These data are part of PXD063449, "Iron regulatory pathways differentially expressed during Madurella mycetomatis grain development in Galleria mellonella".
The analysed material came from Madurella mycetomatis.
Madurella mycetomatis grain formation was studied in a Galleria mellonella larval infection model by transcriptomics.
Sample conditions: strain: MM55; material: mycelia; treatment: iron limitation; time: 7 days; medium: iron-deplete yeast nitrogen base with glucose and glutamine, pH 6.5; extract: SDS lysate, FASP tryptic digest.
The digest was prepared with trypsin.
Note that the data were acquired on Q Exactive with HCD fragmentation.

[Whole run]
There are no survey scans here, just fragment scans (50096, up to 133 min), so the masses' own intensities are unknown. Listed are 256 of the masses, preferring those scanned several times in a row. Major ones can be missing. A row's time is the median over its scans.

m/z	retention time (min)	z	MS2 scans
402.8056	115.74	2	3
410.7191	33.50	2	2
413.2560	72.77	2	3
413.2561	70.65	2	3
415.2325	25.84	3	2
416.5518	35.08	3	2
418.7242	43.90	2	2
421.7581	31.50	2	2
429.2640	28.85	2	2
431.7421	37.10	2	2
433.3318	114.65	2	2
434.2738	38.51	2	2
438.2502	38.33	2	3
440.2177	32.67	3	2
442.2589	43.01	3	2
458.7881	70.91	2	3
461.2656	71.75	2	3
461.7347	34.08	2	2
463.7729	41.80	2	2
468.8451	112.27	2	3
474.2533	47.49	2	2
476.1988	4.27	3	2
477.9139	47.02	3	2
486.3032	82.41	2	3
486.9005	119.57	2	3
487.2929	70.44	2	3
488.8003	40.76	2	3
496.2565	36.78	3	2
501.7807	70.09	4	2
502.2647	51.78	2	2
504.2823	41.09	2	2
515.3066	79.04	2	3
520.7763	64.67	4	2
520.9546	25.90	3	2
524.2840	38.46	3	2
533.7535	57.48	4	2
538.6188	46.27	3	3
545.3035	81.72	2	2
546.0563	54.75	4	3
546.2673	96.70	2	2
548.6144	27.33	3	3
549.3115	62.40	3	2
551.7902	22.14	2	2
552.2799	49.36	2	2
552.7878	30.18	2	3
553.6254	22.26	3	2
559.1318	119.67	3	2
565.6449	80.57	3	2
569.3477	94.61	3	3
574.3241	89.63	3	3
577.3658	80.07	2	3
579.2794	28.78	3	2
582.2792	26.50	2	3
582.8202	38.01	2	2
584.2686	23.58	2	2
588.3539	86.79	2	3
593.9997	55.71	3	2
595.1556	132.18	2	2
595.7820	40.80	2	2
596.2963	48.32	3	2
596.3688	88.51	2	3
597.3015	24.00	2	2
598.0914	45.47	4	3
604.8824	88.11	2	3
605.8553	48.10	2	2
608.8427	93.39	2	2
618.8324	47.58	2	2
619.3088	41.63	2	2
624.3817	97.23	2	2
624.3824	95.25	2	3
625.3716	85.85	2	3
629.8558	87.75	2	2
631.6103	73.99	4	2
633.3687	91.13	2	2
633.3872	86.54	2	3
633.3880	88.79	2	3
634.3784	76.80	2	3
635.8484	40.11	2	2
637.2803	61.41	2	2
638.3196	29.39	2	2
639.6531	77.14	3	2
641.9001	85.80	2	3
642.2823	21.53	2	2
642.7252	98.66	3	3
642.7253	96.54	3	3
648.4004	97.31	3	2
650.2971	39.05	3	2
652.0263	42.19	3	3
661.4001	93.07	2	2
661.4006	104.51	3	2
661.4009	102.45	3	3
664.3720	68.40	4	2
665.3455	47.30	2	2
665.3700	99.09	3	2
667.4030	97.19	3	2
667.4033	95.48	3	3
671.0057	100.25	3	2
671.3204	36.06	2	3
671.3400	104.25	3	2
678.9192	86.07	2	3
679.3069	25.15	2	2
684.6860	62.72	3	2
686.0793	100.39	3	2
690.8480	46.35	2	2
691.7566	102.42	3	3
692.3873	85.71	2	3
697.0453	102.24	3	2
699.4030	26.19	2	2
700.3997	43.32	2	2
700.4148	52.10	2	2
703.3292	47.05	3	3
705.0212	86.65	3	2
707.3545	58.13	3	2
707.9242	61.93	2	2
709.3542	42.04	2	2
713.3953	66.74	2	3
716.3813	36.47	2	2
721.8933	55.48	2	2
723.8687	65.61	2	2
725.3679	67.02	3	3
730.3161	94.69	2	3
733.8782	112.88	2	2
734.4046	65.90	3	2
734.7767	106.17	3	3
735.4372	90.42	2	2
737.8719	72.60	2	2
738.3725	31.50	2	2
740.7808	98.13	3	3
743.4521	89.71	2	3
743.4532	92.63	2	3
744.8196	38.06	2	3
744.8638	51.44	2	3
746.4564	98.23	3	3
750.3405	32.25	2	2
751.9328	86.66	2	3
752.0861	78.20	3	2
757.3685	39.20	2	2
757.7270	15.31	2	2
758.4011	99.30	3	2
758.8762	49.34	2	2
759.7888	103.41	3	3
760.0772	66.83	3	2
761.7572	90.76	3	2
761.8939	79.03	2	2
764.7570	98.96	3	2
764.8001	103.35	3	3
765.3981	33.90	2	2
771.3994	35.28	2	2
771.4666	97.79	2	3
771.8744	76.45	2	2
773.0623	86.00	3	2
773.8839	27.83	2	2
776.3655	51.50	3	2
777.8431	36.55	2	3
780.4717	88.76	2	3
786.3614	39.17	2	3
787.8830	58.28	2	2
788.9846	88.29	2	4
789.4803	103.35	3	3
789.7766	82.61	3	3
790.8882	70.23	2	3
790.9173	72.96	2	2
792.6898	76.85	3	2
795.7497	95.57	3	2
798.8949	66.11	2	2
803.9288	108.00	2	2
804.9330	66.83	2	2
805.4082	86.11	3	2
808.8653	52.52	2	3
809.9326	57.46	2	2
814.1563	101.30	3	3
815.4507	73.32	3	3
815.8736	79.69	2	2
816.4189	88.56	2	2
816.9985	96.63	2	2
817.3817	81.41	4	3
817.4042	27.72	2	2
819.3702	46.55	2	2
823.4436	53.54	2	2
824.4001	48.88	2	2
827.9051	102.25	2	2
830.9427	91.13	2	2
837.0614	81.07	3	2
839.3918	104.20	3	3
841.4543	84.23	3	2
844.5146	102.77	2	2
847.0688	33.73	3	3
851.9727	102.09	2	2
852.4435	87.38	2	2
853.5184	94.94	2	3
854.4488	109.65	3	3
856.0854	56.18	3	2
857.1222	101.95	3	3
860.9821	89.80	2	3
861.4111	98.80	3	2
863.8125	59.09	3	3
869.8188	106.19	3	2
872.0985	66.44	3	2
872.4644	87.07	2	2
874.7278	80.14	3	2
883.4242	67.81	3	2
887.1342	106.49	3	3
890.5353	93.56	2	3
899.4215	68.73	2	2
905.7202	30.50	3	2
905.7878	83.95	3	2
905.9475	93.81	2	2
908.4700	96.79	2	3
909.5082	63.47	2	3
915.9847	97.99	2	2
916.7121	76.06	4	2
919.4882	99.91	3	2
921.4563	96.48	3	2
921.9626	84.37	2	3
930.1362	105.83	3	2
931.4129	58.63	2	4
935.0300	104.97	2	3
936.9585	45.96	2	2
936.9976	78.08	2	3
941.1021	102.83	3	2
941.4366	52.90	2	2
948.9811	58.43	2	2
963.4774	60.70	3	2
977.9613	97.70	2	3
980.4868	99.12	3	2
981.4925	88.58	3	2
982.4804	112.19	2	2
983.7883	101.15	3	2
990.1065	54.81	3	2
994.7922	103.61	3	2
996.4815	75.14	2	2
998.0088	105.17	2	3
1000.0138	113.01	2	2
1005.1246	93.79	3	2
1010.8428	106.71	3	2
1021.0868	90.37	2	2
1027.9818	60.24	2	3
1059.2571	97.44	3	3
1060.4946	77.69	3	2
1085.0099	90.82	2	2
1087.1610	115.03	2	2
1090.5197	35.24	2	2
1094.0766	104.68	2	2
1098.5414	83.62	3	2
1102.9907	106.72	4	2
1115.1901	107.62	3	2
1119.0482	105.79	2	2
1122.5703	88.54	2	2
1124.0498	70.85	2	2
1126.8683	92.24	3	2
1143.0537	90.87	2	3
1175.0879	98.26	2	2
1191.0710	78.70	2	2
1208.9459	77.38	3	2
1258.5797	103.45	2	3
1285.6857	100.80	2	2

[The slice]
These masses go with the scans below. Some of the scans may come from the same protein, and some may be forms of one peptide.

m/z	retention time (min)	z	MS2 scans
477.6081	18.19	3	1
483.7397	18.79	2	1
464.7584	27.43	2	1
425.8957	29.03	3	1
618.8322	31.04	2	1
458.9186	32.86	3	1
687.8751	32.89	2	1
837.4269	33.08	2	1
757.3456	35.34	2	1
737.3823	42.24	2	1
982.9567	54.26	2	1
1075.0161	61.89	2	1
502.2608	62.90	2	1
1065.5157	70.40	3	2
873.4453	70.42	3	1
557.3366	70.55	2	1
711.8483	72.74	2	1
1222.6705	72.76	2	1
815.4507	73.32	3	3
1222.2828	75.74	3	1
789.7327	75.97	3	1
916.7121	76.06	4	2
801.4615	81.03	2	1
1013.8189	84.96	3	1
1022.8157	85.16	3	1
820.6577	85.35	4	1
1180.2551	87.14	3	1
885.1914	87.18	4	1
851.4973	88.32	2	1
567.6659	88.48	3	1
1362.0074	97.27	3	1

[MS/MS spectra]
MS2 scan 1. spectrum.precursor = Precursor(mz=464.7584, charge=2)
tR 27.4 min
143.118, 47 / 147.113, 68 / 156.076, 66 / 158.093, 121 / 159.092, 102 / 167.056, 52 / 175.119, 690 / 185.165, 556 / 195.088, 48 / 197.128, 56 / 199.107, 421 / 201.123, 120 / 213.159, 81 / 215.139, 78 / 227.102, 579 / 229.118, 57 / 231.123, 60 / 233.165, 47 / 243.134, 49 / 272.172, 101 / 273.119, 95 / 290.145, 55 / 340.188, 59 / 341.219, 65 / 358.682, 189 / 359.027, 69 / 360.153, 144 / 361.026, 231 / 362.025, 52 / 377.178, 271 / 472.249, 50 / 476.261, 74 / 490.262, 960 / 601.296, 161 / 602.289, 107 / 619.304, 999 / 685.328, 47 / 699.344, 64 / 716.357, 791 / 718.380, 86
Peptide: LVPEISDR
Posterior probability: 99%
What each peak is: [(158.09, "y1-NH3"), (175.12, "y1"), (185.17, "a2"), (197.13, "internal-VP"), (199.11, "internal-PE-CO"), (201.12, "internal-IS"), (213.16, "b2"), (215.14, "internal-EI-CO"), (227.10, "internal-PE"), (243.13, "internal-EI"), (273.12, "y2-NH3"), (290.15, "y2"), (340.19, "internal-PEI"), (358.68, "y6^2+"), (360.15, "y3-NH3"), (377.18, "y3"), (472.25, "y4-H2O"), (490.26, "y4"), (601.30, "y5-H2O"), (619.30, "y5"), (716.36, "y6")]

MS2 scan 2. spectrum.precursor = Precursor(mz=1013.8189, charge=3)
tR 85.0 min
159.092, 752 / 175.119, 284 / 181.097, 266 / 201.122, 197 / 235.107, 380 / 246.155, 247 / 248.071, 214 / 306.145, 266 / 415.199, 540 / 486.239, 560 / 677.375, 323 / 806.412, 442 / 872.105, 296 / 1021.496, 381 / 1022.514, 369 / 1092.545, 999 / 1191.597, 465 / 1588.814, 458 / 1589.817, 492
Peptide: DIWAVGDC(+57.02)AVAGYAPTAQVASQEGNFLAR picked at isotope +2
Posterior probability: 85%
What each peak is: [(159.09, "imm W"), (175.12, "y1"), (201.12, "a2"), (235.11, "internal-YA"), (246.16, "y2"), (415.20, "b3"), (486.24, "b4"), (677.38, "y6"), (806.41, "y7"), (1021.50, "y9"), (1092.55, "y10"), (1191.60, "y11"), (1588.81, "y15"), (1589.82, "y15 isotope")]

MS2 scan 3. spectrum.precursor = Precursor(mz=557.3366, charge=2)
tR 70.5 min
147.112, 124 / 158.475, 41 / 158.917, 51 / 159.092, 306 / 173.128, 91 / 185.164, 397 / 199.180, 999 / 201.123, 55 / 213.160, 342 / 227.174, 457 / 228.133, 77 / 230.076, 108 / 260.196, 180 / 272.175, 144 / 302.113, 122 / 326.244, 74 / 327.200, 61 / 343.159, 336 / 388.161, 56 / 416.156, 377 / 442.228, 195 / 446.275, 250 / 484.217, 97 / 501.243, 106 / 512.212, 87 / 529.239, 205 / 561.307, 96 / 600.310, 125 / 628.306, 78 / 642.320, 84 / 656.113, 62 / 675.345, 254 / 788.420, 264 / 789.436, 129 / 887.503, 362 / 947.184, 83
Peptide: LLVINDWLK
Posterior probability: 99%
What each peak is: [(147.11, "y1"), (159.09, "imm W"), (185.16, "internal-LV-CO"), (199.18, "a2"), (213.16, "internal-LV"), (227.17, "b2"), (228.13, "internal-IN"), (230.08, "internal-ND"), (260.20, "y2"), (302.11, "internal-DW"), (326.24, "b3"), (327.20, "internal-VIN"), (343.16, "internal-IND"), (416.16, "internal-NDW"), (442.23, "internal-VIND"), (446.28, "y3"), (529.24, "internal-INDW"), (561.31, "y4"), (675.35, "y5"), (788.42, "y6"), (887.50, "y7")]

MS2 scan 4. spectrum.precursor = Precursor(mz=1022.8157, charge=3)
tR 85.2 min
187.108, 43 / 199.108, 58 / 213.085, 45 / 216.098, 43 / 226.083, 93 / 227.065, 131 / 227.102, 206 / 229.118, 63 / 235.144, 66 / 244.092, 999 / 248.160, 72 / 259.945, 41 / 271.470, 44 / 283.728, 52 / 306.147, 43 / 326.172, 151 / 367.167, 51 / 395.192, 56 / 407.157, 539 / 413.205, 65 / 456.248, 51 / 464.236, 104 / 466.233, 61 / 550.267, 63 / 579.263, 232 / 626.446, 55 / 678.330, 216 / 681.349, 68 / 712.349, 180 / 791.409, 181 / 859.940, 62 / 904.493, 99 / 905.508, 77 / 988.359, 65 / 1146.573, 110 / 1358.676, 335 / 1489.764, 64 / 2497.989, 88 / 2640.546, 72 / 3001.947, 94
Peptide: DQYVPEVSALDFTQDPDGGQLLVDSETK
Posterior probability: 90%
What each peak is: [(187.11, "internal-VS"), (199.11, "internal-PE-CO"), (213.09, "internal-DP"), (216.10, "a2"), (226.08, "b2-H2O"), (227.07, "b2-NH3"), (227.10, "internal-PE"), (229.12, "internal-EV"), (244.09, "b2"), (248.16, "y2"), (326.17, "internal-VPE"), (407.16, "b3"), (413.21, "internal-PEVS"), (464.24, "y4"), (579.26, "y5"), (678.33, "y6"), (791.41, "y7"), (904.49, "y8"), (1358.68, "y13")]

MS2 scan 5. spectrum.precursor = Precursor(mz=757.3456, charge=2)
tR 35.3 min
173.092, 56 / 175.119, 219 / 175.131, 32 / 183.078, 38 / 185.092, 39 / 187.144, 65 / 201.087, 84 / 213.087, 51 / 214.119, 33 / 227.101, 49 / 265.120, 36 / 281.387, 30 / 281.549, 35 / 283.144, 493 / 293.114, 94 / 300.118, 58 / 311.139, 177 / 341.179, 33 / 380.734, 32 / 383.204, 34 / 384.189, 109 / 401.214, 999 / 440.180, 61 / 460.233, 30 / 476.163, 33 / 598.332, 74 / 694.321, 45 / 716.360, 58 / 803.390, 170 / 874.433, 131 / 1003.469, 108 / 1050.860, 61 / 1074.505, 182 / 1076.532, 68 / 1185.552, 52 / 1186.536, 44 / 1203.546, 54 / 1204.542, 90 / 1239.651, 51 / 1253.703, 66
Peptide: FYEAEASSIDPER
Posterior probability: 99%
What each peak is: [(173.09, "internal-EA-CO"), (175.12, "y1"), (183.08, "internal-EA-H2O"), (185.09, "internal-DP-CO"), (201.09, "internal-EA"), (213.09, "internal-DP"), (227.10, "internal-PE"), (265.12, "internal-YE-CO"), (283.14, "a2"), (293.11, "internal-YE"), (311.14, "b2"), (383.20, "y3-H2O"), (384.19, "y3-NH3"), (401.21, "y3"), (440.18, "b3"), (716.36, "y6"), (803.39, "y7"), (874.43, "y8"), (1003.47, "y9"), (1074.51, "y10"), (1203.55, "y11")]

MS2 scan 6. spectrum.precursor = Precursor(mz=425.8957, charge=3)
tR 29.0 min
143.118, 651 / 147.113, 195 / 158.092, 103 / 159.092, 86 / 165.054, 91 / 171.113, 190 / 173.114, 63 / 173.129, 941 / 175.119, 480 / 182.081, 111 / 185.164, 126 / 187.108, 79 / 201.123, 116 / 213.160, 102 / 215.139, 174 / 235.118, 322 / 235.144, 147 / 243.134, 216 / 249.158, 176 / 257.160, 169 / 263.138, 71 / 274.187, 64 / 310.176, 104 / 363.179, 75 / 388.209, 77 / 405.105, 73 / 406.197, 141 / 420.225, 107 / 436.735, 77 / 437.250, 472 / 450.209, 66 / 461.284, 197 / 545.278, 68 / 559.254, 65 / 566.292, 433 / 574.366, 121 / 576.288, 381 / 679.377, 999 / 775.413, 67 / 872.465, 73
Peptide: C(+57.02)DEIAIIASKR
Posterior probability: 65%
Could also be: IGSPRAQEYVR, 15%
What each peak is under the best match: [(158.09, "y1-NH3"), (175.12, "y1"), (405.11, "b3"), (420.23, "prec-NH3^3+"), (461.28, "y4"), (574.37, "y5")]

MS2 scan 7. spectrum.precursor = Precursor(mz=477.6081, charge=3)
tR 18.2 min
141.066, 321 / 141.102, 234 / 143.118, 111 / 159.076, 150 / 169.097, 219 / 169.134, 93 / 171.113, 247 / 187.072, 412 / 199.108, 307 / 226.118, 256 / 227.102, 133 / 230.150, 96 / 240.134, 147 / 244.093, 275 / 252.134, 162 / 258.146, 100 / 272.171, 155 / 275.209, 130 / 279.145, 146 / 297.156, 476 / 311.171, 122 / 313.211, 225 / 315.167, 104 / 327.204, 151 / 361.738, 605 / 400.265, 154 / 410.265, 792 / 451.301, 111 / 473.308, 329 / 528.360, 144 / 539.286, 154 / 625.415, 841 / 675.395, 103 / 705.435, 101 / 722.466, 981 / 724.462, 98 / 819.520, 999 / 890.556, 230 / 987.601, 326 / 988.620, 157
Peptide: ADGVTPAPPPKKPR
Posterior probability: 99%
What each peak is: [(141.10, "internal-PA-CO"), (159.08, "a2"), (169.10, "internal-PA"), (171.11, "internal-TP-CO"), (187.07, "b2"), (199.11, "internal-TP"), (240.13, "internal-GVT-H2O"), (244.09, "b3"), (258.15, "internal-GVT"), (272.17, "y2"), (313.21, "y5^2+"), (361.74, "y6^2+"), (400.27, "y3"), (410.27, "y7^2+"), (451.30, "internal-PPKK"), (528.36, "y4"), (625.42, "y5"), (705.44, "y6-NH3"), (722.47, "y6"), (819.52, "y7"), (890.56, "y8"), (987.60, "y9")]

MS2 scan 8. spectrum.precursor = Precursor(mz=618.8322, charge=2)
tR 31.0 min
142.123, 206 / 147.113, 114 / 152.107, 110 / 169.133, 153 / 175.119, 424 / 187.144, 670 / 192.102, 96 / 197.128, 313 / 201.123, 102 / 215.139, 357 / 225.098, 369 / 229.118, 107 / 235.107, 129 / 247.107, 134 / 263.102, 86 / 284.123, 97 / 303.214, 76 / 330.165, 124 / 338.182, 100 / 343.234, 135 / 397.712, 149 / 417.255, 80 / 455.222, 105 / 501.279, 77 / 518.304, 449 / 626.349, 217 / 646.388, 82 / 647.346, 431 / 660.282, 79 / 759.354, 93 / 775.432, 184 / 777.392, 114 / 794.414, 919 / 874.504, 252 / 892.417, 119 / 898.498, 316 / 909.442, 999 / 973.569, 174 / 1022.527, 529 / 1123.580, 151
Peptide: LTLDFETNKR
Posterior probability: 99%
What each peak is: [(175.12, "y1"), (187.14, "a2"), (197.13, "b2-H2O"), (201.12, "internal-LD-CO"), (215.14, "b2"), (229.12, "internal-LD"), (235.11, "internal-DF-CO"), (263.10, "internal-DF"), (303.21, "y2"), (330.17, "internal-TLD"), (397.71, "y6^2+"), (417.26, "y3"), (455.22, "y7^2+"), (501.28, "y4-NH3"), (518.30, "y4"), (647.35, "y5"), (777.39, "y6-NH3"), (794.41, "y6"), (892.42, "y7-NH3"), (909.44, "y7"), (1022.53, "y8"), (1123.58, "y9")]
Likely interfering peptide: SDEKEAVVELQPGEPVK, charge 3, m/z 618.65; its peaks: y1 147.11, y3 343.23, y6 626.35, b6 660.28, b7 759.35

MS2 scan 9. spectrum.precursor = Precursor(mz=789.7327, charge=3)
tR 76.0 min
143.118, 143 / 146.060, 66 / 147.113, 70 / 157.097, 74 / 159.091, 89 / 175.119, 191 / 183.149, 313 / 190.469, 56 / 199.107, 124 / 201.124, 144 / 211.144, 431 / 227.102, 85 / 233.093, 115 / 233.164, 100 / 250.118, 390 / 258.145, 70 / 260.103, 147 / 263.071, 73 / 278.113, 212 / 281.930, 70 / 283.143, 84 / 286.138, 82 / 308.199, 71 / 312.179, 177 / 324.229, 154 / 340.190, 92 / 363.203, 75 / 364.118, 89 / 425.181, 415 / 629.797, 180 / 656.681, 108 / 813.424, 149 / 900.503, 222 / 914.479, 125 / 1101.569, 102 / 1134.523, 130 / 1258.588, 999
Peptide: NYFLFTPLLPSC(+57.02)TTGTIEHR
Posterior probability: 90%
What each peak is: [(175.12, "y1"), (183.15, "internal-PL-CO"), (199.11, "internal-TP"), (211.14, "internal-PL"), (250.12, "a2"), (260.10, "b2-H2O"), (278.11, "b2"), (312.18, "y2"), (324.23, "internal-PLL"), (425.18, "b3"), (629.80, "y11^2+"), (813.42, "y7"), (914.48, "y8"), (1258.59, "y11")]

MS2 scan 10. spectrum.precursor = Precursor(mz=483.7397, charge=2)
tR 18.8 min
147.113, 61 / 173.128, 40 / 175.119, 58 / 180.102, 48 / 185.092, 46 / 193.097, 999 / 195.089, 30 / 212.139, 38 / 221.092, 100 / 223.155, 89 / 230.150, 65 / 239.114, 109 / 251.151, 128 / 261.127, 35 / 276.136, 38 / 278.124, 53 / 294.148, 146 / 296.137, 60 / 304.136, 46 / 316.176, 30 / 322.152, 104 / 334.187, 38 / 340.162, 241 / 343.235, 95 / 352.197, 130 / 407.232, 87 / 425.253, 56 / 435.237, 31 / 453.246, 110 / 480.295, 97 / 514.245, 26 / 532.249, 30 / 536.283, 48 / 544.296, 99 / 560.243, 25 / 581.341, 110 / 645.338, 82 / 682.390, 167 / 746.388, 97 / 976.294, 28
Peptide: GYTTHLM(+15.99)K
Posterior probability: 99%
What each peak is: [(147.11, "y1"), (193.10, "a2"), (221.09, "b2"), (223.16, "internal-HL-CO"), (230.15, "y2-CH4SO"), (239.11, "internal-TH"), (251.15, "internal-HL"), (261.13, "internal-LM(+15.99)"), (276.14, "y2-H2O"), (294.15, "y2"), (322.15, "internal-TTH-H2O"), (334.19, "internal-THL-H2O"), (340.16, "internal-TTH"), (343.24, "y3-CH4SO"), (352.20, "internal-THL"), (407.23, "y3"), (453.25, "internal-TTHL"), (480.30, "y4-CH4SO"), (532.25, "a5"), (544.30, "y4"), (560.24, "b5"), (581.34, "y5-CH4SO"), (645.34, "y5"), (682.39, "y6-CH4SO"), (746.39, "y6")]

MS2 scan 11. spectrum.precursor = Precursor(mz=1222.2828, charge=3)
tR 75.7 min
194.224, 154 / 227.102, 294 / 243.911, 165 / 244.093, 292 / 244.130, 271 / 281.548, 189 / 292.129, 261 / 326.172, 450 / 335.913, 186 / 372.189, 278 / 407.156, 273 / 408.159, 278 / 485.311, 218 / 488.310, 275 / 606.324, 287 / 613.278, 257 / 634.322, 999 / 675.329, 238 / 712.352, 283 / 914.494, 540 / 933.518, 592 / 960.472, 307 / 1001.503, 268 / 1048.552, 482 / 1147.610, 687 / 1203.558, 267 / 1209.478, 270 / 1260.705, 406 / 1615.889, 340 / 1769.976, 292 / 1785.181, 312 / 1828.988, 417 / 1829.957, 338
Peptide: KDQYVPEVSALDFTQDPDGGQLLVDSETKDLLK picked at isotope +1
Posterior probability: 90%
What each peak is: [(227.10, "b2-NH3"), (244.09, "internal-DQ"), (244.13, "b2"), (292.13, "internal-QY"), (326.17, "internal-VPE"), (372.19, "b3"), (407.16, "internal-DQY"), (488.31, "y4"), (606.32, "a5"), (634.32, "b5"), (914.49, "y17^2+"), (933.52, "y8"), (1048.55, "y9"), (1147.61, "y10"), (1260.71, "y11"), (1615.89, "y15")]

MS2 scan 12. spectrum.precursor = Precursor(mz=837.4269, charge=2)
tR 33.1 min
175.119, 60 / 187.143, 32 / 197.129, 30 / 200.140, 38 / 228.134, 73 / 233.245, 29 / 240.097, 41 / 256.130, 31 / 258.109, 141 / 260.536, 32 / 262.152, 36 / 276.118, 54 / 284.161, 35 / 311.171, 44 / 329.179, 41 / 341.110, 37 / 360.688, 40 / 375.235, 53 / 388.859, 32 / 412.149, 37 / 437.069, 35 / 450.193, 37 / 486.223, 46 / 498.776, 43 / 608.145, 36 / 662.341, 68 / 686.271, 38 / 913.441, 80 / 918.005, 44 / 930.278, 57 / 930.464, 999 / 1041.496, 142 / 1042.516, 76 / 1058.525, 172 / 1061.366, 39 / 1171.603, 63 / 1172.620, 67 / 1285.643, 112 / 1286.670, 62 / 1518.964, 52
Peptide: SSTLNLQPGNSAEISR
Posterior probability: 99%
What each peak is: [(175.12, "y1"), (200.14, "internal-LN-CO"), (228.13, "internal-LN"), (258.11, "b3-H2O"), (262.15, "y2"), (276.12, "b3"), (375.24, "y3"), (486.22, "b5-NH3"), (662.34, "y6"), (913.44, "y9-NH3"), (930.46, "y9"), (1041.50, "y10-NH3"), (1058.53, "y10"), (1171.60, "y11"), (1285.64, "y12")]

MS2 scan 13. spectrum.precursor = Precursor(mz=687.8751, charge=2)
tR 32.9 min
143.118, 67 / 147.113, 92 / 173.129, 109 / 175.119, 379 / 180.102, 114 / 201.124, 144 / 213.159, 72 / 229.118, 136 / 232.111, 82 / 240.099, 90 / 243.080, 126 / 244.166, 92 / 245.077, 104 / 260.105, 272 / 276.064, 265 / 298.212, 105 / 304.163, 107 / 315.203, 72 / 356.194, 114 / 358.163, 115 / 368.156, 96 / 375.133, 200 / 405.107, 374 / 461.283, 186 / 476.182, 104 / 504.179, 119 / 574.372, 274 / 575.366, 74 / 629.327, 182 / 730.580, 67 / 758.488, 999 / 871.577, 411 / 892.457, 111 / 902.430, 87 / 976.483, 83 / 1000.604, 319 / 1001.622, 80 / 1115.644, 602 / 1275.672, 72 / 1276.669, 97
Peptide: VC(+57.02)DEIAIIASKR
Posterior probability: 99%
What each peak is: [(175.12, "y1"), (232.11, "a2"), (245.08, "internal-DE"), (260.11, "b2"), (276.06, "internal-C(+57.02)D"), (298.21, "internal-IAI"), (358.16, "internal-DEI"), (375.13, "b3"), (405.11, "internal-C(+57.02)DE"), (461.28, "y4"), (476.18, "a4"), (504.18, "b4"), (574.37, "y5"), (758.49, "y7"), (871.58, "y8"), (1115.64, "y10"), (1275.67, "y11"), (1276.67, "y11 isotope")]

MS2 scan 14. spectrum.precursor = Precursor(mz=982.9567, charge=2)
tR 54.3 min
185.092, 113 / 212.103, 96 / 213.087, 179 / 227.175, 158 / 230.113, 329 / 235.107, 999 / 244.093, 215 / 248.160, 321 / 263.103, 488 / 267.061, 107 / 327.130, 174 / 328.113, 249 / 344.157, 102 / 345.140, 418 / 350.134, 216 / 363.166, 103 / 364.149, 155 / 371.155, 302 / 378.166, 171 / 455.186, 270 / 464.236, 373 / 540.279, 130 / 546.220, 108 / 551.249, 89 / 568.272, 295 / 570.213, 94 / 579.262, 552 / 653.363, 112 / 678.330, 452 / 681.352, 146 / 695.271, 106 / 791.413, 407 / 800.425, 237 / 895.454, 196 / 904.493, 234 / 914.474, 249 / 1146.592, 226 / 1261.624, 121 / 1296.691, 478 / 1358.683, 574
Relative to scan 4, this peptide measures about 1101.53 Da lighter. The peaks in common include that scan's y2, y4, y5, y6, y7, y8 and y13.
Peptide: DFTQDPDGGQLLVDSETK
Posterior probability: 99%
What each peak is: [(185.09, "internal-DP-CO"), (212.10, "internal-TQ-H2O"), (213.09, "internal-DP"), (227.18, "internal-LL"), (230.11, "internal-TQ"), (235.11, "a2"), (244.09, "internal-QD"), (248.16, "y2"), (263.10, "b2"), (327.13, "internal-PDGG"), (328.11, "internal-DPD"), (345.14, "internal-TQD"), (364.15, "b3"), (455.19, "internal-PDGGQ"), (464.24, "y4"), (568.27, "internal-PDGGQL"), (579.26, "y5"), (678.33, "y6"), (791.41, "y7"), (904.49, "y8"), (1146.59, "y11"), (1261.62, "y12"), (1358.68, "y13")]

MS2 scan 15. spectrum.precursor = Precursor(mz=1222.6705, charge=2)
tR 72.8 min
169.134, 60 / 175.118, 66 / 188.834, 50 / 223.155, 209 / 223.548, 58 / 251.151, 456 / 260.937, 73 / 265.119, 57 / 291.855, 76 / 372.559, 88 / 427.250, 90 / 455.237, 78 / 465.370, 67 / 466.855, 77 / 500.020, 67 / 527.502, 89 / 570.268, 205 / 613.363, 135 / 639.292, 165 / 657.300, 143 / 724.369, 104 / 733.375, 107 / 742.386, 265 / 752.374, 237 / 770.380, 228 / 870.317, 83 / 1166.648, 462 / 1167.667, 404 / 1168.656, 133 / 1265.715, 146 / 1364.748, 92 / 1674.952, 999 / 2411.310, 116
Peptide: HLGFDSIPVNVVPITQNPVIER
Posterior probability: 90%
What each peak is: [(175.12, "y1"), (223.16, "a2"), (251.15, "b2"), (455.24, "b4"), (570.27, "b5"), (613.36, "y5"), (639.29, "b6-H2O"), (657.30, "b6"), (742.39, "a7"), (752.37, "b7-H2O"), (770.38, "b7"), (1166.65, "y10"), (1265.72, "y11"), (1674.95, "y15")]

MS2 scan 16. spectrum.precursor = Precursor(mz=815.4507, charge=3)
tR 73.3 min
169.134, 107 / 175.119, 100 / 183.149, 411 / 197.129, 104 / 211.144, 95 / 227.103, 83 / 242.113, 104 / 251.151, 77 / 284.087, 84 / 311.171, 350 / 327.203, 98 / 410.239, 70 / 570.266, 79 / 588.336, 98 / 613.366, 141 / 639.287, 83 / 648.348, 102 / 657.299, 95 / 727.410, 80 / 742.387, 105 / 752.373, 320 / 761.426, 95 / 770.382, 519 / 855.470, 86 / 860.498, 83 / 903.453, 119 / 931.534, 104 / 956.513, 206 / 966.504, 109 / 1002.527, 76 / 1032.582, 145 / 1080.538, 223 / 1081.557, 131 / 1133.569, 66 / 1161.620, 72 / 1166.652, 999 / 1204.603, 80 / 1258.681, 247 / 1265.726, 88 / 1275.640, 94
Same neutral mass as scan 15, at another charge. The peaks in common include that scan's b2, b5, b6, b7, y1, y5, y10 and y11.
Peptide: HLGFDSIPVNVVPITQNPVIER
Posterior probability: 99%
What each peak is: [(169.13, "internal-PV-CO"), (175.12, "y1"), (183.15, "internal-IP-CO"), (197.13, "internal-PV"), (211.14, "internal-IP"), (251.15, "b2"), (311.17, "internal-PVN"), (410.24, "internal-PVNV"), (570.27, "b5"), (613.37, "y5"), (639.29, "b6-H2O"), (657.30, "b6"), (727.41, "y6"), (742.39, "a7"), (752.37, "b7-H2O"), (770.38, "b7"), (855.47, "y7"), (956.51, "y8"), (966.50, "b9"), (1080.54, "b10"), (1166.65, "y10"), (1265.73, "y11")]

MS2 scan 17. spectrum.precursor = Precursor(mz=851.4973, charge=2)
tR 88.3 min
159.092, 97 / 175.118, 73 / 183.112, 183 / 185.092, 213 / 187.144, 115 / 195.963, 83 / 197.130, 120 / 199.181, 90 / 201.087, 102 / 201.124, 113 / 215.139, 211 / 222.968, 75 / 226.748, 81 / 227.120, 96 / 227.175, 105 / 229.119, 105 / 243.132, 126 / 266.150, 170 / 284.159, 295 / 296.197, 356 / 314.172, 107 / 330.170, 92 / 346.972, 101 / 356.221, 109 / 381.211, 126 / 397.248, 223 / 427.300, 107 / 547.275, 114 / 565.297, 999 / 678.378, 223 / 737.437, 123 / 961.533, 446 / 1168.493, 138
Peptide: VTLIEALPSVLPSFSK picked at isotope +1
Posterior probability: 90%
What each peak is: [(183.11, "b2-H2O"), (185.09, "internal-PS"), (187.14, "internal-TL-CO"), (197.13, "internal-TL-H2O"), (199.18, "internal-LI-CO"), (201.09, "internal-EA"), (201.12, "b2"), (215.14, "internal-TL"), (227.18, "internal-LI"), (243.13, "internal-IE"), (266.15, "internal-PSV-H2O"), (284.16, "internal-PSV"), (296.20, "b3-H2O"), (314.17, "internal-IEA"), (381.21, "y3"), (427.30, "b4"), (565.30, "y5"), (678.38, "y6"), (961.53, "y9")]

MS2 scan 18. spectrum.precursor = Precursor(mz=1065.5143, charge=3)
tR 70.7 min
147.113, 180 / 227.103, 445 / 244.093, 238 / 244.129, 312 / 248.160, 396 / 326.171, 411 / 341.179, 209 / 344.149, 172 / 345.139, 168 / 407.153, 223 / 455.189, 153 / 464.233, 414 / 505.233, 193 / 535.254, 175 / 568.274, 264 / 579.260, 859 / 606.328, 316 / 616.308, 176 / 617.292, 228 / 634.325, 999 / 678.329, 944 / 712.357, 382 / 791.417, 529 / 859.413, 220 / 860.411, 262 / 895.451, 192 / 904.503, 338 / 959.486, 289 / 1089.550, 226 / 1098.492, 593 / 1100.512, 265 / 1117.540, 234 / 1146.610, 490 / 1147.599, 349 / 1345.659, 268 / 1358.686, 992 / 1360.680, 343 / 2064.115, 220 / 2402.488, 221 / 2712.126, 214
Compared with scan 4, the neutral mass is about 128.10 Da heavier. Recurring here: scan 4's y2, y4, y5, y6, y7, y8 and y13. Moved by the same mass: that scan's b3 to 535.25 (b4 here).
Peptide: KDQYVPEVSALDFTQDPDGGQLLVDSETK
Posterior probability: 99%
What each peak is: [(147.11, "y1"), (227.10, "b2-NH3"), (244.09, "internal-DQ"), (244.13, "b2"), (248.16, "y2"), (326.17, "internal-VPE"), (345.14, "internal-TQD"), (407.15, "internal-DQY"), (455.19, "internal-PDGGQ"), (464.23, "y4"), (535.25, "b4"), (568.27, "internal-PDGGQL"), (579.26, "y5"), (606.33, "a5"), (616.31, "b5-H2O"), (617.29, "b5-NH3"), (634.33, "b5"), (678.33, "y6"), (791.42, "y7"), (860.41, "b7"), (904.50, "y8"), (959.49, "b8"), (1089.55, "a10"), (1100.51, "b10-NH3"), (1117.54, "b10"), (1146.61, "y11"), (1345.66, "b12"), (1358.69, "y13")]

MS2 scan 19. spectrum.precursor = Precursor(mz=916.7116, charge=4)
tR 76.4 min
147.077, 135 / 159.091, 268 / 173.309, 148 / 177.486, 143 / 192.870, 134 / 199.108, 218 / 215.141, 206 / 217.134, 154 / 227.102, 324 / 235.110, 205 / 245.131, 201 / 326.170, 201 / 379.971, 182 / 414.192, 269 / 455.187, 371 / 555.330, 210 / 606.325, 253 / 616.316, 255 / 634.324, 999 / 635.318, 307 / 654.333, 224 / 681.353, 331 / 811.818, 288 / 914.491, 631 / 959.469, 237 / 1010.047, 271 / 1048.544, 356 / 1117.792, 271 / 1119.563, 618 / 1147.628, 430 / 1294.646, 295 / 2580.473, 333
Against scan 18, the neutral mass is about 469.30 Da heavier. Recurring here: that scan's b5 and b8. Shifted by that mass: that scan's y5 to 1048.54 (y9 here), y6 to 1147.63 (y10 here).
Peptide: KDQYVPEVSALDFTQDPDGGQLLVDSETKDLLK
Posterior probability: 60%
What each peak is: [(227.10, "b2-NH3"), (326.17, "internal-VPE"), (455.19, "internal-PDGGQ"), (606.33, "a5"), (616.32, "b5-H2O"), (634.32, "b5"), (914.49, "y17^2+"), (959.47, "b8"), (1048.54, "y9"), (1147.63, "y10")]

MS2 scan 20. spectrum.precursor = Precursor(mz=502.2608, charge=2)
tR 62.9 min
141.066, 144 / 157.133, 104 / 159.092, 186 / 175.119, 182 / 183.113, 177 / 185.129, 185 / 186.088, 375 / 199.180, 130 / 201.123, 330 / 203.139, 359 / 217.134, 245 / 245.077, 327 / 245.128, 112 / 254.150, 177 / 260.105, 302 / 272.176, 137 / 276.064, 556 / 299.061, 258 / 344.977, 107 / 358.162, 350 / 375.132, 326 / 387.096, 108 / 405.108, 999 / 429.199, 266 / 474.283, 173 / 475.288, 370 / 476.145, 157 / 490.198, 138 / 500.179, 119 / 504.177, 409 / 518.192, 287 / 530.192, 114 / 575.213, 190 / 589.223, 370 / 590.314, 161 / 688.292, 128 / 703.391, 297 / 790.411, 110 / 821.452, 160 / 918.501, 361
Against scan 13, the neutral mass is about 371.23 Da lighter. Recurring here: scan 13's b2, b3 and b4. Moved by the same mass: scan 13's y5 to 203.14 (y2 here).
Peptide: VC(+57.02)DEIAIIA
Posterior probability: 99%
What each peak is: [(185.13, "y2-H2O"), (203.14, "y2"), (260.11, "b2"), (375.13, "b3"), (504.18, "b4"), (688.29, "b6")]

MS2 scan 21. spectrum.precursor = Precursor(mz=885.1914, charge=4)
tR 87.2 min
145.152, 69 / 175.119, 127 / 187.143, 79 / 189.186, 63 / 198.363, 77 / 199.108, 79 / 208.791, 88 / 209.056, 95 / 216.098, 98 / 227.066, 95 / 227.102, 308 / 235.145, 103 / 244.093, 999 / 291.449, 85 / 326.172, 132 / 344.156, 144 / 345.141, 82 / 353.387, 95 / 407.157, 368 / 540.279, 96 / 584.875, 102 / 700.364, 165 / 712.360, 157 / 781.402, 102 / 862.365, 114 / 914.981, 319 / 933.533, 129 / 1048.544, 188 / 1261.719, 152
Peptide: DQYVPEVSALDFTQDPDGGQLLVDSETKDLLK picked at isotope +2
Posterior probability: 55%
Could also be: DQYVPEVSALDFTQDPDGGQ(+0.98)LLVDSETKDLLK picked at isotope +1, 5%
What each peak is under the best match: [(187.14, "y3^2+"), (199.11, "internal-PE-CO"), (216.10, "a2"), (227.07, "b2-NH3"), (227.10, "internal-PE"), (244.09, "b2"), (326.17, "internal-VPE"), (345.14, "internal-TQD"), (407.16, "b3"), (933.53, "y8"), (1048.54, "y9")]

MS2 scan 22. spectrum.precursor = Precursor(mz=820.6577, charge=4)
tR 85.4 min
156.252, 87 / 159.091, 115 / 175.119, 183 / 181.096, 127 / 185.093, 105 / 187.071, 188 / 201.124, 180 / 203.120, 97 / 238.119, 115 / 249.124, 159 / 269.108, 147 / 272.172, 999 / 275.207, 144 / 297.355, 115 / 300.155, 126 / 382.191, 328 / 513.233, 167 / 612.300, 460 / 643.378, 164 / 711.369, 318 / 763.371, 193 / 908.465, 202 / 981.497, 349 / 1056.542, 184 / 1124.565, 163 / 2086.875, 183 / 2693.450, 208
Peptide: LMHMVVVGGGPTGVEFAGELQDFFEEDIKK
Posterior probability: 60%
What each peak is: [(275.21, "y2"), (300.16, "internal-GEL"), (382.19, "b3"), (513.23, "b4"), (612.30, "b5"), (711.37, "b6"), (908.47, "y7"), (981.50, "b10")]

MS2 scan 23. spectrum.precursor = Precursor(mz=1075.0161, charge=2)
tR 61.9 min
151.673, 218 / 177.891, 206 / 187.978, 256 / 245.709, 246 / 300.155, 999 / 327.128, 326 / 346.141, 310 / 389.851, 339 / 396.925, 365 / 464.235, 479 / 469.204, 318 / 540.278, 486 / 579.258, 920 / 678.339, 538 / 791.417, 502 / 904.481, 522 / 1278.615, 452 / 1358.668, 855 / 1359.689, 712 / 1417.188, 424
Against scan 14, this peptide measures about 184.12 Da heavier. Shared peaks include scan 14's y4, y5, y6, y7, y8 and y13.
Peptide: ALDFTQDPDGGQLLVDSETK
Posterior probability: 90%
What each peak is: [(300.16, "b3"), (327.13, "internal-PDGG"), (464.24, "y4"), (579.26, "y5"), (678.34, "y6"), (791.42, "y7"), (904.48, "y8"), (1358.67, "y13")]

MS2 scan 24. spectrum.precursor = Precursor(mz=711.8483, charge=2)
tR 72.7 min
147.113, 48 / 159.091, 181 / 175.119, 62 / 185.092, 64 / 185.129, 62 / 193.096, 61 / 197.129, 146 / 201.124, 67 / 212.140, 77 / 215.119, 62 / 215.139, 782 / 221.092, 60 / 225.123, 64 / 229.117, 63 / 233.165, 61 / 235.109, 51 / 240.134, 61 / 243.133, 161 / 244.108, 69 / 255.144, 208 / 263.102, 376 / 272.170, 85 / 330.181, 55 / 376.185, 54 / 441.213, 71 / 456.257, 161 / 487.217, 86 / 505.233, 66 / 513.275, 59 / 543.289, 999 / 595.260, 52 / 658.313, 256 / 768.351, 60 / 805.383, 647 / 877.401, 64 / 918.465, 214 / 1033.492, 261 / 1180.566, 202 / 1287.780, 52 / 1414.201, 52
Peptide: EIFDIFDSPSPR
Posterior probability: 99%
What each peak is: [(175.12, "y1"), (185.09, "internal-SP"), (201.12, "internal-DI-CO"), (215.14, "a2"), (225.12, "b2-H2O"), (229.12, "internal-DI"), (235.11, "internal-FD-CO"), (243.13, "b2"), (255.14, "y2-NH3"), (263.10, "internal-FD"), (272.17, "y2"), (376.19, "internal-IFD"), (456.26, "y4"), (487.22, "b4-H2O"), (505.23, "b4"), (543.29, "y5"), (658.31, "y6"), (805.38, "y7"), (918.47, "y8"), (1033.49, "y9"), (1180.57, "y10")]

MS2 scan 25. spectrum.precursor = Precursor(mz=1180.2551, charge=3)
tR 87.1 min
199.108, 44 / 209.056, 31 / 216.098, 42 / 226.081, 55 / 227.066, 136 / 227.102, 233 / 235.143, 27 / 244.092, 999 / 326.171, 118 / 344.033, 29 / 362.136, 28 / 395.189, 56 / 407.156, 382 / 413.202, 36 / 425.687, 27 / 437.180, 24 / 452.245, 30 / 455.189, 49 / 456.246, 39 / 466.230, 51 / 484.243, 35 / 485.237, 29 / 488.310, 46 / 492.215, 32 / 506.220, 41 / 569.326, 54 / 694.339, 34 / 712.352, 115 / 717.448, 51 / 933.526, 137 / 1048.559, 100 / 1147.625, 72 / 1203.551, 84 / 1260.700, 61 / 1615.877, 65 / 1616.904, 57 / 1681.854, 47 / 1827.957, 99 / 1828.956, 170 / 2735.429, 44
Peptide: DQYVPEVSALDFTQDPDGGQLLVDSETKDLLK picked at isotope +3
Posterior probability: 90%
What each peak is: [(199.11, "internal-PE-CO"), (216.10, "a2"), (226.08, "b2-H2O"), (227.07, "b2-NH3"), (227.10, "internal-PE"), (244.09, "b2"), (326.17, "internal-VPE"), (407.16, "b3"), (413.20, "internal-PEVS"), (455.19, "internal-PDGGQ"), (484.24, "internal-PEVSA"), (488.31, "y4"), (506.22, "b4"), (717.45, "y6"), (933.53, "y8"), (1048.56, "y9"), (1147.63, "y10"), (1260.70, "y11"), (1615.88, "y15"), (1827.96, "y17"), (1828.96, "y17 isotope")]

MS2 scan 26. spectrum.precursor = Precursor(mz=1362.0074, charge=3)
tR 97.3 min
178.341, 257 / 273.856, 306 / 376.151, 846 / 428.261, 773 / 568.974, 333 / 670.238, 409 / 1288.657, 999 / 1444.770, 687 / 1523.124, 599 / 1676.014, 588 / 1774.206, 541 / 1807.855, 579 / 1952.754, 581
Peptide: IFDNSEIRGDTTETEVPYDMLVIGVGAENATFGIPGVR picked at isotope +1
Posterior probability: 60%
What each peak is: [(376.15, "internal-PYD"), (428.26, "y4"), (1288.66, "y13"), (1444.77, "y15"), (1807.86, "b16")]

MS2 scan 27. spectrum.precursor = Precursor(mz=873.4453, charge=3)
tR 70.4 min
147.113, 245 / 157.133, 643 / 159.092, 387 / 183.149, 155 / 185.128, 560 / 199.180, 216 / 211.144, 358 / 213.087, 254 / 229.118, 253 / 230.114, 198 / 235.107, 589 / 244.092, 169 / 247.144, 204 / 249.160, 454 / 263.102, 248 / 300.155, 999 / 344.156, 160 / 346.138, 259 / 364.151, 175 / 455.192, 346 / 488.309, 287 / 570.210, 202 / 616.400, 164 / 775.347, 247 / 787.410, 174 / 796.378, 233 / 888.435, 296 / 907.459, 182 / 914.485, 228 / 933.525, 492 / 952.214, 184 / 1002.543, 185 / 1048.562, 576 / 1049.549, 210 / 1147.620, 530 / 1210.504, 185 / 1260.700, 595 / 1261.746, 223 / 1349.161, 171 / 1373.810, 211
Against scan 23, this peptide measures about 469.30 Da heavier. The peaks in common include that scan's b3. Moved by the same mass: scan 23's y4 to 933.53 (y8 here), y5 to 1048.56 (y9 here), y6 to 1147.62 (y10 here), y7 to 1260.70 (y11 here).
Peptide: ALDFTQDPDGGQLLVDSETKDLLK
Posterior probability: 90%
What each peak is: [(147.11, "y1"), (157.13, "a2"), (185.13, "b2"), (213.09, "internal-DP"), (229.12, "internal-LD"), (230.11, "internal-TQ"), (235.11, "internal-DF-CO"), (244.09, "internal-QD"), (263.10, "internal-DF"), (300.16, "b3"), (346.14, "internal-DFT-H2O"), (364.15, "internal-DFT"), (455.19, "internal-PDGGQ"), (488.31, "y4"), (616.40, "y5"), (914.49, "y17^2+"), (933.53, "y8"), (1048.56, "y9"), (1147.62, "y10"), (1260.70, "y11"), (1373.81, "y12")]

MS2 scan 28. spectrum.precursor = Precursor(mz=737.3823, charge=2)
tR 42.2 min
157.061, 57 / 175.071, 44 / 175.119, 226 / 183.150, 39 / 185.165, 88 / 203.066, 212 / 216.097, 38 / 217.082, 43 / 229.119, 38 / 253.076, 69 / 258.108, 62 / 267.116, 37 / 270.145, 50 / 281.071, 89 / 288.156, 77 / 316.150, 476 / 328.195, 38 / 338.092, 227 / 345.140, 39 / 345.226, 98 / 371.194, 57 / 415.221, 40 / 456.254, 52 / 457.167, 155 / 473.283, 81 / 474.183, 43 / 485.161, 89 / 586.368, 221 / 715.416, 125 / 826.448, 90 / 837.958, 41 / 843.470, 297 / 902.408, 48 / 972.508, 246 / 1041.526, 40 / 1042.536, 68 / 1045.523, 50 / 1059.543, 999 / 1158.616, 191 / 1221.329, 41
Peptide: SDLVSEQELQAVR
Posterior probability: 99%
What each peak is: [(175.07, "a2"), (175.12, "y1"), (203.07, "b2"), (217.08, "internal-SE"), (229.12, "internal-DL"), (258.11, "internal-EQ"), (288.16, "a3"), (316.15, "b3"), (328.20, "y3-NH3"), (345.14, "internal-SEQ"), (345.23, "y3"), (371.19, "internal-QEL"), (415.22, "b4"), (456.25, "y4-NH3"), (473.28, "y4"), (474.18, "internal-SEQE"), (586.37, "y5"), (715.42, "y6"), (826.45, "y7-NH3"), (843.47, "y7"), (972.51, "y8"), (1041.53, "y9-H2O"), (1059.54, "y9"), (1158.62, "y10")]

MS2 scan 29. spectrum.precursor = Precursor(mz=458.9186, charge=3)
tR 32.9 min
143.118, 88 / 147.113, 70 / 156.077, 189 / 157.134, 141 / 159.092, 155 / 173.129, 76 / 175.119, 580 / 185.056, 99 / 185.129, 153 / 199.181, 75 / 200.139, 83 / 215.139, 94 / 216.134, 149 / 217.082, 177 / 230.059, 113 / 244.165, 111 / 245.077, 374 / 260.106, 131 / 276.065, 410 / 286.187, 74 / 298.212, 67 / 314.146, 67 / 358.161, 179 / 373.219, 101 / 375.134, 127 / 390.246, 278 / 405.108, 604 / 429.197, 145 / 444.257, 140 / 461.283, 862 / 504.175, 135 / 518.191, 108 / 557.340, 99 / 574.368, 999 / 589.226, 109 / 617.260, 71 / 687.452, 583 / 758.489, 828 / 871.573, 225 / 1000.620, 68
The same neutral mass as scan 13, at another charge and at about the same time. Recurring here: that scan's b2, b3, b4, y1, y4, y5, y7 and y8.
Peptide: VC(+57.02)DEIAIIASKR
Posterior probability: 99%
What each peak is: [(157.13, "internal-IA-CO"), (175.12, "y1"), (185.13, "internal-IA"), (216.13, "internal-SK"), (217.08, "internal-DE-CO"), (245.08, "internal-DE"), (260.11, "b2"), (276.07, "internal-C(+57.02)D"), (286.19, "y2-NH3"), (298.21, "internal-IAI"), (358.16, "internal-DEI"), (373.22, "y3-NH3"), (375.13, "b3"), (390.25, "y3"), (405.11, "internal-C(+57.02)DE"), (429.20, "internal-DEIA"), (444.26, "y4-NH3"), (461.28, "y4"), (504.18, "b4"), (518.19, "internal-C(+57.02)DEI"), (557.34, "y5-NH3"), (574.37, "y5"), (617.26, "b5"), (687.45, "y6"), (758.49, "y7"), (871.57, "y8"), (1000.62, "y9")]

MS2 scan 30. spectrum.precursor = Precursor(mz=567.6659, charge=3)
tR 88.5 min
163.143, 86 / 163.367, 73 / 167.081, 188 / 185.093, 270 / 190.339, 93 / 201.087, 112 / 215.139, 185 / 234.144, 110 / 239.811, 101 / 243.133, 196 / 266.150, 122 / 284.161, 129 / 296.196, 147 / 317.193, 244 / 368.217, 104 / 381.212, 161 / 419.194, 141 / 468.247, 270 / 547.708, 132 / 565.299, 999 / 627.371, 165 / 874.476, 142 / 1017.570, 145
Peptide: VTLIEALPSVLPSFSK
Posterior probability: 90%
What each peak is: [(167.08, "internal-PS-H2O"), (185.09, "internal-PS"), (201.09, "internal-EA"), (215.14, "internal-TL"), (234.14, "y2"), (243.13, "internal-IE"), (266.15, "internal-PSV-H2O"), (284.16, "internal-PSV"), (296.20, "b3-H2O"), (381.21, "y3"), (419.19, "internal-PSFS"), (468.25, "y4"), (565.30, "y5"), (627.37, "b6")]

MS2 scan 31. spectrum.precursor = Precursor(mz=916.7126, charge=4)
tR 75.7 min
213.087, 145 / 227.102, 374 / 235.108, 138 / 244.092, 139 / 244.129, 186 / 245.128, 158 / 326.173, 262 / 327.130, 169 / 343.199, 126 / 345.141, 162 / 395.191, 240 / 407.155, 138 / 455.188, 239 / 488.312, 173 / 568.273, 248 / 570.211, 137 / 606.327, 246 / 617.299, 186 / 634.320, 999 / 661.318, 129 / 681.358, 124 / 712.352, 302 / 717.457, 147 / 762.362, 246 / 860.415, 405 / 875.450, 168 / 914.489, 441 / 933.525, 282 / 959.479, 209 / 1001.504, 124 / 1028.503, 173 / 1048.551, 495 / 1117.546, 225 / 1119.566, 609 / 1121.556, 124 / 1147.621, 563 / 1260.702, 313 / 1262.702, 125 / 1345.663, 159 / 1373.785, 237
Against scan 18, the neutral mass is about 469.30 Da heavier. Shared peaks include that scan's b2, b5, b7, b8, b10 and b12. Moved by the same mass: scan 18's y2 to 717.46 (y6 here), y4 to 933.53 (y8 here), y5 to 1048.55 (y9 here), y6 to 1147.62 (y10 here), y7 to 1260.70 (y11 here).
Peptide: KDQYVPEVSALDFTQDPDGGQLLVDSETKDLLK
Posterior probability: 90%
What each peak is: [(213.09, "internal-DP"), (227.10, "b2-NH3"), (244.09, "internal-DQ"), (244.13, "b2"), (326.17, "internal-VPE"), (327.13, "internal-PDGG"), (345.14, "internal-TQD"), (407.16, "internal-DQY"), (455.19, "internal-PDGGQ"), (488.31, "y4"), (568.27, "internal-PDGGQL"), (606.33, "a5"), (617.30, "b5-NH3"), (634.32, "b5"), (717.46, "y6"), (860.42, "b7"), (914.49, "y17^2+"), (933.53, "y8"), (959.48, "b8"), (1028.50, "b9-H2O"), (1048.55, "y9"), (1117.55, "b10"), (1147.62, "y10"), (1260.70, "y11"), (1345.66, "b12"), (1373.79, "y12")]

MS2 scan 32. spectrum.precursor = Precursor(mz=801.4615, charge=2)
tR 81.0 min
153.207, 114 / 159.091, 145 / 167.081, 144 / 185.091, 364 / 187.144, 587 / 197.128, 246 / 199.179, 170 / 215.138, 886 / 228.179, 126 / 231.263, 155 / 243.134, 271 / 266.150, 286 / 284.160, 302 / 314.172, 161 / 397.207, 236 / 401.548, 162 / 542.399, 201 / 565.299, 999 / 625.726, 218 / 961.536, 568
Peptide: TLIEALPSVLPSFSK
Posterior probability: 60%
What each peak is: [(167.08, "internal-PS-H2O"), (185.09, "internal-PS"), (187.14, "a2"), (197.13, "b2-H2O"), (215.14, "b2"), (243.13, "internal-IE"), (266.15, "internal-PSV-H2O"), (284.16, "internal-PSV"), (314.17, "internal-IEA"), (565.30, "y5"), (961.54, "y9")]

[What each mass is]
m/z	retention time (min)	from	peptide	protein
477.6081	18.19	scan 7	ADGVTPAPPPKKPR	NADH:ubiquinone reductase (non-electrogenic) (A0A175VVH3)
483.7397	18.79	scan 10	GYTTHLM(+15.99)K	40S ribosomal protein S17 (A0A175VUW6)
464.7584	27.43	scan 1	LVPEISDR	NADH:ubiquinone reductase (non-electrogenic) (A0A175VVH3)
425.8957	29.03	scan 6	C(+57.02)DEIAIIASKR (uncertain)	40S ribosomal protein S17 (A0A175VUW6), if the peptide is right
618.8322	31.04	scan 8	LTLDFETNKR	40S ribosomal protein S17 (A0A175VUW6)
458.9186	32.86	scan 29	VC(+57.02)DEIAIIASKR	40S ribosomal protein S17 (A0A175VUW6)
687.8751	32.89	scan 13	VC(+57.02)DEIAIIASKR	40S ribosomal protein S17 (A0A175VUW6)
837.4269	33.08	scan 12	SSTLNLQPGNSAEISR	NADH:ubiquinone reductase (non-electrogenic) (A0A175VVH3)
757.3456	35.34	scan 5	FYEAEASSIDPER	NADH:ubiquinone reductase (non-electrogenic) (A0A175VVH3)
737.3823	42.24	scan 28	SDLVSEQELQAVR	COBW domain-containing protein 1 (A0A175VWA3)
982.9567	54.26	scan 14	DFTQDPDGGQLLVDSETK	40S ribosomal protein S17 (A0A175VUW6)
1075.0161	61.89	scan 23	ALDFTQDPDGGQLLVDSETK	40S ribosomal protein S17 (A0A175VUW6)
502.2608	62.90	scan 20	VC(+57.02)DEIAIIA	40S ribosomal protein S17 (A0A175VUW6)
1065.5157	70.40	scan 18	KDQYVPEVSALDFTQDPDGGQLLVDSETK	40S ribosomal protein S17 (A0A175VUW6)
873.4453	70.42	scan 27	ALDFTQDPDGGQLLVDSETKDLLK	40S ribosomal protein S17 (A0A175VUW6)
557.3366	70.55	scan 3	LLVINDWLK	NADH:ubiquinone reductase (non-electrogenic) (A0A175VVH3)
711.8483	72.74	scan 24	EIFDIFDSPSPR	COBW domain-containing protein 1 (A0A175VWA3)
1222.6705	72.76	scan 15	HLGFDSIPVNVVPITQNPVIER	40S ribosomal protein S17 (A0A175VUW6)
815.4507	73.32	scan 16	HLGFDSIPVNVVPITQNPVIER	40S ribosomal protein S17 (A0A175VUW6)
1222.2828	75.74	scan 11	KDQYVPEVSALDFTQDPDGGQLLVDSETKDLLK picked at isotope +1	40S ribosomal protein S17 (A0A175VUW6)
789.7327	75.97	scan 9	NYFLFTPLLPSC(+57.02)TTGTIEHR	NADH:ubiquinone reductase (non-electrogenic) (A0A175VVH3)
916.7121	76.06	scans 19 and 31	KDQYVPEVSALDFTQDPDGGQLLVDSETKDLLK	40S ribosomal protein S17 (A0A175VUW6)
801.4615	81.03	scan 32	TLIEALPSVLPSFSK (uncertain)	NADH:ubiquinone reductase (non-electrogenic) (A0A175VVH3), if the peptide is right
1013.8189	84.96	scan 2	DIWAVGDC(+57.02)AVAGYAPTAQVASQEGNFLAR picked at isotope +2	NADH:ubiquinone reductase (non-electrogenic) (A0A175VVH3)
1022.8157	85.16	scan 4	DQYVPEVSALDFTQDPDGGQLLVDSETK	40S ribosomal protein S17 (A0A175VUW6)
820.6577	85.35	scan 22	LMHMVVVGGGPTGVEFAGELQDFFEEDIKK (uncertain)	NADH:ubiquinone reductase (non-electrogenic) (A0A175VVH3), if the peptide is right
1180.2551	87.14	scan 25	DQYVPEVSALDFTQDPDGGQLLVDSETKDLLK picked at isotope +3	40S ribosomal protein S17 (A0A175VUW6)
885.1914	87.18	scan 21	DQYVPEVSALDFTQDPDGGQLLVDSETKDLLK picked at isotope +2 (uncertain)	40S ribosomal protein S17 (A0A175VUW6), if the peptide is right
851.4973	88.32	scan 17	VTLIEALPSVLPSFSK picked at isotope +1	NADH:ubiquinone reductase (non-electrogenic) (A0A175VVH3)
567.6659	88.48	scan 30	VTLIEALPSVLPSFSK	NADH:ubiquinone reductase (non-electrogenic) (A0A175VVH3)
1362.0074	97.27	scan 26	IFDNSEIRGDTTETEVPYDMLVIGVGAENATFGIPGVR picked at isotope +1 (uncertain)	NADH:ubiquinone reductase (non-electrogenic) (A0A175VVH3), if the peptide is right

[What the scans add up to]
- Scans 1, 2, 3, 5, 7, 9, 12, 17 and 30: 8 peptides of NADH:ubiquinone reductase (non-electrogenic) (MMYC01_207624, A0A175VVH3). These scans cover residues 61-74, 149-168, 187-199, 310-317, 320-335, 429-457, 476-491 and 562-570 of its 581 residues. Scans 22, 26 and 32 may belong here too.
- Scans 4, 8, 10, 11, 13, 14, 15, 16, 18, 20, 23, 25, 27, 29 and 31: 12 peptides of 40S ribosomal protein S17 (MMYC01_209231, A0A175VUW6). These scans cover residues 24-45, 52-59 and 81-135 of its 147 residues. Scans 6, 19 and 21 may belong here too.
- Scans 24 and 28: 2 peptides of COBW domain-containing protein 1 (MMYC01_207580, A0A175VWA3). These scans cover residues 202-214 and 333-344 of its 381 residues.